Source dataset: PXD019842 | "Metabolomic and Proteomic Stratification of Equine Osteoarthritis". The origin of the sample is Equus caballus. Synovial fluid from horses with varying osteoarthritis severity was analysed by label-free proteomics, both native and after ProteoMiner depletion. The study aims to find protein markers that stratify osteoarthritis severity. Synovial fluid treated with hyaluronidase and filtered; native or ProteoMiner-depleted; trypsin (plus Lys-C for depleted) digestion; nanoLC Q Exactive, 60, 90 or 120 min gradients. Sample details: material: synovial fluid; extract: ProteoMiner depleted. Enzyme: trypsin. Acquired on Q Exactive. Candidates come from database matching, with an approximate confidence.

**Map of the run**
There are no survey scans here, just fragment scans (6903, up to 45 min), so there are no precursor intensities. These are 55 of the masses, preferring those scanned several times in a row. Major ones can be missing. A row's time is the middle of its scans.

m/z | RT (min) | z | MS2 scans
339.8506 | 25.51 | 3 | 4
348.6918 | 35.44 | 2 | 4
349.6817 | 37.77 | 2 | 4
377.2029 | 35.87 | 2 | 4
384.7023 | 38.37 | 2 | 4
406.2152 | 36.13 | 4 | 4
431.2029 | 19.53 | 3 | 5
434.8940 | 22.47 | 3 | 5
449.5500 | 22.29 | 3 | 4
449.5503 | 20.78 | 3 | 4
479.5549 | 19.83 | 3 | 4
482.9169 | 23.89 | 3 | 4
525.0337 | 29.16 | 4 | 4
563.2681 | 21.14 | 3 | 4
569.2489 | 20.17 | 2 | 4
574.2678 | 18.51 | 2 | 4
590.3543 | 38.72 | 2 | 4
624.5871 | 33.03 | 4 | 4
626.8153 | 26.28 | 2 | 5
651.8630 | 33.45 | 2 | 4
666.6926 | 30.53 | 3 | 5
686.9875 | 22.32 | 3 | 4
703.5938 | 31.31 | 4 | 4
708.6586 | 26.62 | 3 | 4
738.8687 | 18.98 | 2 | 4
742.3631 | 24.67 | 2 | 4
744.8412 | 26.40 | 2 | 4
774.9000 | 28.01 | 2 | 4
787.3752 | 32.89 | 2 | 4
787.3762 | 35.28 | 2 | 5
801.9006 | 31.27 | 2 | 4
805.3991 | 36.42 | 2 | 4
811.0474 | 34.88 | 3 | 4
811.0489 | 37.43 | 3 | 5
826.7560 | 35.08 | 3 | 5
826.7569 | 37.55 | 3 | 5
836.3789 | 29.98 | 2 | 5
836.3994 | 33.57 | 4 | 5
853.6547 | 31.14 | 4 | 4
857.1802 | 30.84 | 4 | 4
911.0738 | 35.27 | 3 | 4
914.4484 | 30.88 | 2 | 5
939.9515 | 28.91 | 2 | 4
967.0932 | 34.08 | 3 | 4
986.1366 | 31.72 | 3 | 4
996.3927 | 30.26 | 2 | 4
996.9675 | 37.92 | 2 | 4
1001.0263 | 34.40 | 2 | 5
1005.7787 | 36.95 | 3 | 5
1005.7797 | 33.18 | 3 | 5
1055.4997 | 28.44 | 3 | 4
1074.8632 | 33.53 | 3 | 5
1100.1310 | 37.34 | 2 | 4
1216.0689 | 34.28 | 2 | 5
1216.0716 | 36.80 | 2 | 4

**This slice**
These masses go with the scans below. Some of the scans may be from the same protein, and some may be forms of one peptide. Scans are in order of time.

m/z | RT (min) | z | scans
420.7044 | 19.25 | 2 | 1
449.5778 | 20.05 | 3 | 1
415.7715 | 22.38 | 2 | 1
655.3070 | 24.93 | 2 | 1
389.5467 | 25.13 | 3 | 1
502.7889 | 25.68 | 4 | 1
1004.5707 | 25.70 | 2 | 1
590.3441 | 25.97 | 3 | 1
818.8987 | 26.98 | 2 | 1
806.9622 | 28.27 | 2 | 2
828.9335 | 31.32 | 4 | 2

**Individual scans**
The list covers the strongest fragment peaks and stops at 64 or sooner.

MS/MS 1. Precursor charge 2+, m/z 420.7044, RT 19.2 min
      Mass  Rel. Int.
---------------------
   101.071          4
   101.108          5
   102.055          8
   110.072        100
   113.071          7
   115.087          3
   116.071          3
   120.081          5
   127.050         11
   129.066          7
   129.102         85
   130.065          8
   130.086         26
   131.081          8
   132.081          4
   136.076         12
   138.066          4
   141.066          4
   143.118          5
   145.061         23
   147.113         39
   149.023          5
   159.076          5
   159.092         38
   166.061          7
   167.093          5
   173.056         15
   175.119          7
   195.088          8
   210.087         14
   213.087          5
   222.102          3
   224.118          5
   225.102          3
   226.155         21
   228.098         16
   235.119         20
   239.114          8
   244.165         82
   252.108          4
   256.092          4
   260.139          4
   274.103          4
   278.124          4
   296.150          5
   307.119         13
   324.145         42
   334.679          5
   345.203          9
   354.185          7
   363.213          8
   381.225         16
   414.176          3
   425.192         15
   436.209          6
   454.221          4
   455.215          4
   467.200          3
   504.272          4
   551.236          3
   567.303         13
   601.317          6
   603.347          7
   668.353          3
Candidates:
- DGTWHPK | 0.98
Protein: Complement component 4 binding protein alpha (C4BPA, A0A3Q2HVB6)
Ion assignments:
H immonium 110.072
y1-18 129.102
y2 244.165
WH internal 324.145
y1 147.113
W immonium 159.092
y1-17 130.086
a2 145.061
y2-18 226.155
HP internal 235.119
y3 381.225
b2 173.056
TWH internal 425.192
y4 567.303
GT-28 internal 131.081
y3-18 363.213
y6-18^2+ 354.185
WH-28 internal 296.150
GT internal 159.076
y5^2+ 334.679
K immonium 101.108
GT-18 internal 141.066
b3-18 256.092
b3 274.103
y5 668.353

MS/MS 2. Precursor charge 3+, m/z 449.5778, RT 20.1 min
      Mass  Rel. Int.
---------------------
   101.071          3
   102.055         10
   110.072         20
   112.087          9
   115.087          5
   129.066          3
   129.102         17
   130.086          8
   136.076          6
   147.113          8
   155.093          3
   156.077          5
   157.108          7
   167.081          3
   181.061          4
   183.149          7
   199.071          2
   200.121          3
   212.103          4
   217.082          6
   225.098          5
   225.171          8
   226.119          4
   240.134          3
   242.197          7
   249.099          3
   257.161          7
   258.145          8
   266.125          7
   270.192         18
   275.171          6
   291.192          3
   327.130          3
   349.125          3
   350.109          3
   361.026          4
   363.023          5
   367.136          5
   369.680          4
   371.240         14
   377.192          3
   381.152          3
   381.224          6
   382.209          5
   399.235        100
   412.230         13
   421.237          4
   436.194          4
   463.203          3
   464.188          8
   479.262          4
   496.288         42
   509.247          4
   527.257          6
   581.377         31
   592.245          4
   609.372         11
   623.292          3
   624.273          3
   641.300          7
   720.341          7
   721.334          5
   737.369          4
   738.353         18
Candidates:
- RIEPIPDNHQK | 0.98
Protein: Immunoglobulin heavy constant mu (IGHM, A0A3Q2I9S7) (or a close relative)
Ion assignments:
b3 399.235
b4 496.288
a5 581.377
H immonium 110.072
b2 270.192
y6 738.353
y1-18 129.102
a3 371.240
y3 412.230
b5 609.372
E immonium 102.055
R-17 immonium 112.087
y1-17 130.086
PDNH internal 464.188
y1 147.113
y2-17 258.145
y5 641.300
a2 242.197
y2-18 257.161
HQ internal 266.125
y6-18 720.341
y2 275.171
b3-18 381.224
b3-17 382.209
DNH internal 367.136
PDNHQ internal 592.245
y4-17 509.247
b4-17 479.262
y6^2+ 369.680
y5-18 623.292
b3^2+ 200.121
y5-17 624.273
PDN internal 327.130
b4-17^2+ 240.134
Q immonium 101.071

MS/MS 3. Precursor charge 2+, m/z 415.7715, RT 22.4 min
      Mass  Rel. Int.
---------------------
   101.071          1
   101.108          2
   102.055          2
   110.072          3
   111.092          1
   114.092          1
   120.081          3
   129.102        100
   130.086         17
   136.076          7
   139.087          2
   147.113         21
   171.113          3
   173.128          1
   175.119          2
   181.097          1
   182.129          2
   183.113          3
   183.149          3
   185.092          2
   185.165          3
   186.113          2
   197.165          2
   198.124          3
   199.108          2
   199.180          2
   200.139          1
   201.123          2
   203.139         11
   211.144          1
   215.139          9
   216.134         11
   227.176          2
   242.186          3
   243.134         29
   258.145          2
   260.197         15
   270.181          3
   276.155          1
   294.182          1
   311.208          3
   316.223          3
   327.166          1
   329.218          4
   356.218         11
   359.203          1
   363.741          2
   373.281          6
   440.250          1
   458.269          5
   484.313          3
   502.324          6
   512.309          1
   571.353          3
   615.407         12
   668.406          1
Candidates:
- SKIEILK | 0.85
Ion assignments:
y1-18 129.102
y1 147.113
y1-17 130.086
y2 260.197
y5 615.407
IEI internal 356.218
b2 216.134
y3 373.281
y4 502.324
b3 329.218
b3-18 311.208
y4-18 484.313
b2-18 198.124
y2-18 242.186
b2-17 199.108
y6-17^2+ 363.741
K immonium 101.108
E immonium 102.055
b4-18 440.250

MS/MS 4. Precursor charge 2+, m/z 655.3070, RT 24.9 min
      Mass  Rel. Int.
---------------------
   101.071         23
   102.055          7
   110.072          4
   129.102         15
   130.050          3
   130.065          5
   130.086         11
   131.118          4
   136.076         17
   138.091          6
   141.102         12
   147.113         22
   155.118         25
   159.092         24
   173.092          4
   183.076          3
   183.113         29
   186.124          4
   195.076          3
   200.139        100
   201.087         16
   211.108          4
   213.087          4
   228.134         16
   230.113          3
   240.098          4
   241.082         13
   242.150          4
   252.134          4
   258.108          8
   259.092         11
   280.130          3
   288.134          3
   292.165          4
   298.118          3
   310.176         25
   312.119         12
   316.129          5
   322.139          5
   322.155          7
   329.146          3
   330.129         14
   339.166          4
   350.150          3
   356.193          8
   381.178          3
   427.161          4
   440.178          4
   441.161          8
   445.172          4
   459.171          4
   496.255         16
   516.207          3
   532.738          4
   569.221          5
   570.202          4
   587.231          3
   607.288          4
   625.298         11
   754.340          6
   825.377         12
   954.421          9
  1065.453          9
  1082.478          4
Candidates:
- NLQEAEEWYK | 0.99
Protein: Vimentin (VIM, F7B5C4)
Ion assignments:
a2 200.139
y2 310.176
W immonium 159.092
Q immonium 101.071
y1 147.113
Y immonium 136.076
b2 228.134
EA internal 201.087
y3 496.255
y1-18 129.102
EAE internal 330.129
EE-18 internal 241.082
EAE-18 internal 312.119
y6 825.377
EE internal 259.092
y4 625.298
y1-17 130.086
y8-17 1065.453
y7 954.421
QE internal 258.108
b3 356.193
WY-28 internal 322.155
E immonium 102.055
y5 754.340
EW internal 316.129
y2-18 292.165
EEW internal 445.172
EA-28 internal 173.092
y8 1082.478
QE-18 internal 240.098
y4-18 607.288
LQ internal 242.150
y8-18^2+ 532.738
EAEE internal 459.171
b2-17 211.108
EEW-18 internal 427.161
b3-17 339.166
EW-28 internal 288.134
EA-18 internal 183.076
WY internal 350.150
EW-18 internal 298.118
QE-28 internal 230.113
AEEW internal 516.207
QEA internal 329.146

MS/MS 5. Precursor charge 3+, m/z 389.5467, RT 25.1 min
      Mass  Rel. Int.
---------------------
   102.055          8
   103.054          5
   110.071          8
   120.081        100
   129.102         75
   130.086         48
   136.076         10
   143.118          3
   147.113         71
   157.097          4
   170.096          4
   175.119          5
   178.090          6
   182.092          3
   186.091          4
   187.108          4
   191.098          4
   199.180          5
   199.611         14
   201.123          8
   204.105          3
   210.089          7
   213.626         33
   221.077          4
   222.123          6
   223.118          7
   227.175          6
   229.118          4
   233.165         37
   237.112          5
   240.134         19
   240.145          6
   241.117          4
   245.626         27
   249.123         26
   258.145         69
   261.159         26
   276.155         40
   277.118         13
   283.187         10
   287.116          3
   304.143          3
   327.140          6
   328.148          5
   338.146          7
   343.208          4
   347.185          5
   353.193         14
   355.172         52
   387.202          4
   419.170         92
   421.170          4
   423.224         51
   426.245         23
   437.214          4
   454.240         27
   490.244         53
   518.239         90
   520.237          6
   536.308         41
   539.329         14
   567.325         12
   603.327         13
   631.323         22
Candidates:
- M(ox)RDVILFEK | 0.99
Protein: Plasminogen (PLG, A0A9L0SQ87)
Ion assignments:
F immonium 120.081
b3 419.170
b4 518.239
y1-18 129.102
y1 147.113
y2-18 258.145
a4 490.244
b3-64 355.172
y3 423.224
y1-17 130.086
y4 536.308
y2 276.155
LF-28 internal 233.165
b4-64 454.240
FE-28 internal 249.123
LF internal 261.159
b5 631.323
a5 603.327
FE internal 277.118
b5-64 567.325
E immonium 102.055
b3^2+ 210.089
b2-64 240.145
IL internal 227.175
IL-28 internal 199.180
b2 304.143
b2-17 287.116

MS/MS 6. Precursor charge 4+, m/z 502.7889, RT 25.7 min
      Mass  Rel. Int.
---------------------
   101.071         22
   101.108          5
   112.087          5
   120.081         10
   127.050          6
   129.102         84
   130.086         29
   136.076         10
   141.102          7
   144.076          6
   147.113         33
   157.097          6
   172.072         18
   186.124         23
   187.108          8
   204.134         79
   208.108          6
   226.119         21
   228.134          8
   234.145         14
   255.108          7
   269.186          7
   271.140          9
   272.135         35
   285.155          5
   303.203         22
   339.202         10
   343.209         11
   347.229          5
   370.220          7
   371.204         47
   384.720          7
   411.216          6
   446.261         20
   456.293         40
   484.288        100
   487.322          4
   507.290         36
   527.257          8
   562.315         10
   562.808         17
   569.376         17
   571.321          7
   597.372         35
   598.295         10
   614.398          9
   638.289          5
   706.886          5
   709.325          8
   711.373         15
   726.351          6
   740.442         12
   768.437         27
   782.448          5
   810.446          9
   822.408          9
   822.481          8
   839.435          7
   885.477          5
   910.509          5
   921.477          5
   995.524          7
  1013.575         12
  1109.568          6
Candidates:
- RDVLLNGVQPSRADALVGK | 0.99
Protein: Complement C3 (C3, A0A9L0RG95)
Ion assignments:
b4 484.288
y1-18 129.102
y2 204.134
b3 371.204
a4 456.293
y10^2+ 507.290
b2 272.135
b5 597.372
y1 147.113
y1-17 130.086
b7 768.437
y2-18 186.124
y3 303.203
Q immonium 101.071
QP internal 226.119
NG internal 172.072
a5 569.376
y11-17^2+ 562.808
y10 1013.575
a7 740.442
a3 343.209
y11-18^2+ 562.315
PSRADA internal 598.295
NGV internal 271.140
y2-17 187.108
PSRAD internal 527.257
LN internal 228.134
y11^2+ 571.321
b2-17 255.108
b7^2+ 384.720
GV internal 157.097
NG-28 internal 144.076
R-17 immonium 112.087
K immonium 101.108
LNG internal 285.155
y5 487.322

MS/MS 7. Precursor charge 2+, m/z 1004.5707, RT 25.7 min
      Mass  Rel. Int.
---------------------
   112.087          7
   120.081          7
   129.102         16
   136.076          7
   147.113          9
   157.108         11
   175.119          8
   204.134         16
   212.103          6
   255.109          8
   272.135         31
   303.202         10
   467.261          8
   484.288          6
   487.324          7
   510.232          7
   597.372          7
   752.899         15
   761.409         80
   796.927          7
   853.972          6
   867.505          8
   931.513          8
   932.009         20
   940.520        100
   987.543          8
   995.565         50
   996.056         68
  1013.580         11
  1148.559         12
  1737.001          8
The same neutral mass as scan 6, in a different charge state and at about the same time. Recurring here: scan 6's b2, b4, b5, y1, y2, y3, y5 and y10.
Candidates:
- RDVLLNGVQPSRADALVGK | 0.99
Protein: Complement C3 (C3, A0A9L0RG95)
Ion assignments:
b14^2+ 761.409
precursor-17^2+ 996.056
b9 995.565
b2 272.135
y2 204.134
y1-18 129.102
b14-17^2+ 752.899
y10 1013.580
y3 303.202
y1 147.113
y17 1737.001
b8 867.505
b2-17 255.109
b4-17 467.261
b18^2+ 931.513
b15^2+ 796.927
b5 597.372
y5 487.324
R-17 immonium 112.087
b4 484.288

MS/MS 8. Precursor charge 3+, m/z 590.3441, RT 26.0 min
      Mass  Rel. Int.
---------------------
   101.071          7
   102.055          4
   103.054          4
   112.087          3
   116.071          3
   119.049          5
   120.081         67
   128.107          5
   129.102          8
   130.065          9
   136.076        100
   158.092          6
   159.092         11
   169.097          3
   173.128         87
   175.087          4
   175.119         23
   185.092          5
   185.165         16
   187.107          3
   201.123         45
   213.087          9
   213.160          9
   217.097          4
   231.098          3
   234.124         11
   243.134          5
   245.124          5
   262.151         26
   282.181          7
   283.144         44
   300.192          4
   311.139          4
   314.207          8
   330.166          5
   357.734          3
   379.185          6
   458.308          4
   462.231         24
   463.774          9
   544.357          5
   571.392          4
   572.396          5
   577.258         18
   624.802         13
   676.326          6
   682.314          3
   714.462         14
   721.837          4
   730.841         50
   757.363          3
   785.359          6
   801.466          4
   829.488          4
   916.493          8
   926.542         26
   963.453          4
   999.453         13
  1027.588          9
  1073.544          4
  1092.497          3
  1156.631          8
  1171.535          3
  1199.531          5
Candidates:
- TVIVSIETPDGIQIKR | 0.99
Protein: Complement C3 (C3, A0A9L0RG95)
Ion assignments:
a2 173.128
b2 201.123
y8 926.542
y1 175.119
y6 714.462
y8^2+ 463.774
y9 1027.588
y10 1156.631
b3 314.207
Q immonium 101.071
IVS-18 internal 282.181
y1-17 158.092
y4 544.357
SIE internal 330.166
y7 829.488
E immonium 102.055
IVS internal 300.192
R-17 immonium 112.087
y6^2+ 357.734
Another precursor seems to contribute: YFPDRETWVDAESR, 3+, precursor 590.94. Ions: y2 262.151, b2 311.139, y4 462.231, y5 577.258, y6 676.326, y8 963.453, y9 1092.497

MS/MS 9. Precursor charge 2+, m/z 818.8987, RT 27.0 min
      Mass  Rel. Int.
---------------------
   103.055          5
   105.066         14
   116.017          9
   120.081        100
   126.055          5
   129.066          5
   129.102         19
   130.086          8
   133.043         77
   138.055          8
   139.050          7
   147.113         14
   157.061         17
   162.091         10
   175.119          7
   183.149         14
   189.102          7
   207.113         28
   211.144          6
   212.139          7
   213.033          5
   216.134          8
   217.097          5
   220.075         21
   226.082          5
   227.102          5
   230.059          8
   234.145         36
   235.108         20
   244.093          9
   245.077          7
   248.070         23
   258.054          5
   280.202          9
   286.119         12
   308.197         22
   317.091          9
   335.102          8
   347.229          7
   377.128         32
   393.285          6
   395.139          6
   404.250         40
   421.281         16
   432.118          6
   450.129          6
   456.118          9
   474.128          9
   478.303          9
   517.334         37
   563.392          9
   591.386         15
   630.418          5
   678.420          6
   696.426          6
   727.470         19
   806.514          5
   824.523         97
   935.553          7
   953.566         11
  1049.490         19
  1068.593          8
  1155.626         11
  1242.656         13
Candidates:
- FSC(cam)SSDEPPILGLSK | 0.99
Protein: Galectin-3-binding protein (LGALS3BP, A0A3Q2I8H8)
Ion assignments:
F immonium 120.081
y8 824.523
C(cam) immonium 133.043
y4 404.250
y5 517.334
y2 234.145
b3-18 377.128
a2 207.113
SC(cam) internal 248.070
PPI internal 308.197
SC(cam)-28 internal 220.075
b2 235.108
y1-18 129.102
y7 727.470
PPIL internal 421.281
PPILGL internal 591.386
PI-28 internal 183.149
y1 147.113
y12 1242.656
y11 1155.626
y9 953.566
SC(cam)S-18 internal 317.091
PPILG internal 478.303
SC(cam)S internal 335.102
y10 1068.593
y1-17 130.086
SC(cam)-18 internal 230.059
y2-18 216.134
DE internal 245.077
y9-18 935.553
y3 347.229
C(cam)SSD internal 450.129
b3 395.139
PI internal 211.144
y8-18 806.514
b2-18 217.097
y6 630.418
EP internal 227.102

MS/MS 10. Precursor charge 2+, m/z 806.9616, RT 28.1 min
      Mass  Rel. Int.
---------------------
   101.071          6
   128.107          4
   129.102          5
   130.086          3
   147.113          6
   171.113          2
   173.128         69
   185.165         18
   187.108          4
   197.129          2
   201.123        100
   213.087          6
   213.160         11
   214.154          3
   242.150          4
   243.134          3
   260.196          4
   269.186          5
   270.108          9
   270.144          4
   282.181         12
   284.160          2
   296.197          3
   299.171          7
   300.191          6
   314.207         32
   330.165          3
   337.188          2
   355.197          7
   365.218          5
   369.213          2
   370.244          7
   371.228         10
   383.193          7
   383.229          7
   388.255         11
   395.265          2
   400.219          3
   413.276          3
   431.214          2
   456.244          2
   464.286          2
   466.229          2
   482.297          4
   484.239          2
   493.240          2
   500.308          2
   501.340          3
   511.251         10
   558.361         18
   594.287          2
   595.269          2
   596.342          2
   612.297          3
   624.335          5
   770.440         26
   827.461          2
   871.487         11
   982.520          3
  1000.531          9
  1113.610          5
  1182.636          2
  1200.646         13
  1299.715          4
Relative to scan 8, this peptide measures about 156.10 Da lighter. The peaks in common include scan 8's b2 and b3. Moved by the same mass: that scan's y4 to 388.255 (y3 here), y6 to 558.361 (y5 here), y8 to 770.440 (y7 here), y9 to 871.487 (y8 here), y10 to 1000.531 (y9 here).
Candidates:
- TVIVSIETPDGIQIK | 0.99
Protein: Complement C3 (C3, A0A9L0RG95)
Ion assignments:
b2 201.123
a2 173.128
b3 314.207
y7 770.440
VI-28 internal 185.165
y5 558.361
y11 1200.646
IVS-18 internal 282.181
y3 388.255
VI internal 213.160
y8 871.487
PDGIQ internal 511.251
y3-17 371.228
y9 1000.531
PDG internal 270.108
y3-18 370.244
PDGI internal 383.193
GIQ internal 299.171
y1 147.113
Q immonium 101.071
PD internal 213.087
IVS internal 300.191
y1-18 129.102
PDGIQI internal 624.335
y10 1113.610
IQ internal 242.150
y2 260.196
VS internal 187.108
y12 1299.715
b5-18 482.297
y9-18 982.520
y1-17 130.086
IE internal 243.134
b4 413.276
SIE internal 330.165
b3-18 296.197
IQ-28 internal 214.154
y4 501.340
SIET internal 431.214
GI internal 171.113
y11-18 1182.636
b4-18 395.265
b5 500.308

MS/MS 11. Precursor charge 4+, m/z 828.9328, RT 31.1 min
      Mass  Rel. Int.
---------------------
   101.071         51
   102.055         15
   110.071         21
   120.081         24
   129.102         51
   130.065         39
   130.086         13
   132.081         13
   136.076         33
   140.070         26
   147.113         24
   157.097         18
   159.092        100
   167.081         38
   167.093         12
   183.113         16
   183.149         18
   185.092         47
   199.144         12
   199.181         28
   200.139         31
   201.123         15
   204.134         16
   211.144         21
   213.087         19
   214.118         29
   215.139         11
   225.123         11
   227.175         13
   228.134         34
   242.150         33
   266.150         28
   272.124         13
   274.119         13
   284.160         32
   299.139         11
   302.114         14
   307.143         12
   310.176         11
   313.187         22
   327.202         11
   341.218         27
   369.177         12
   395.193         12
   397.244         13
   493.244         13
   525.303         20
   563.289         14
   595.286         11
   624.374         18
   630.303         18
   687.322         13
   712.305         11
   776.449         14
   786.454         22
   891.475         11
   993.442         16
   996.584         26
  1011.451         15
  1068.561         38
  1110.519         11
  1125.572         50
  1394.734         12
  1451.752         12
Candidates:
- ETWTGHIGEVQPSVLQVVNLPIVEH(cam)SVC(cam)K | 0.30
- ETWTGHIGEVQPSVLQVVNLPIVE(cam)HSVC(cam)K | 0.05
Positional isomers that this scan does not fully resolve.
Protein: Prothrombin (F2, F7BFJ1), if the peptide is right
Ion assignments (top candidate):
W immonium 159.092
Q immonium 101.071
y1-18 129.102
y9 1125.572
PSV internal 284.160
PSV-18 internal 266.150
VLQ internal 341.218
y1 147.113
VVN internal 313.187
H immonium 110.071
PSVLQ internal 525.303
b2-18 213.087
PSVLQV internal 624.374
b9-18 993.442
a1 102.055
b9 1011.451
y9^2+ 563.289
PSVL internal 397.244
y4 493.244
y5 687.322
y1-17 130.086
y2 307.143
y12 1451.752
b10 1110.519
b6 712.305
QVV internal 327.202

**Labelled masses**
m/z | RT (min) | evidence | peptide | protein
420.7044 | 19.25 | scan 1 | DGTWHPK | C4BPA
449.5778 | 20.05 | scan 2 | RIEPIPDNHQK | IGHM (or a close relative)
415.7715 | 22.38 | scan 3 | SKIEILK | -
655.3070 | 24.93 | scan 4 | NLQEAEEWYK | VIM
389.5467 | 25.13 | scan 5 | M(ox)RDVILFEK | PLG
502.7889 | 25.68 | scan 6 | RDVLLNGVQPSRADALVGK | Complement C3 (A0A9L0RG95)
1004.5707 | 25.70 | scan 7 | RDVLLNGVQPSRADALVGK | Complement C3 (A0A9L0RG95)
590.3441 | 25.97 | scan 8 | TVIVSIETPDGIQIKR | Complement C3 (A0A9L0RG95)
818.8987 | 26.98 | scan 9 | FSC(cam)SSDEPPILGLSK | LGALS3BP
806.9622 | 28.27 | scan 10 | TVIVSIETPDGIQIK | Complement C3 (A0A9L0RG95)
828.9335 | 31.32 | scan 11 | ETWTGHIGEVQPSVLQVVNLPIVEH(cam)SVC(cam)K (only a guess) | Prothrombin (F7BFJ1), if the peptide is right

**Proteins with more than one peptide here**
- Scans 6, 7, 8 and 10: 3 peptides of Complement C3 (C3, A0A9L0RG95). These scans cover residues 235-250 and 377-395 of its 1736 residues.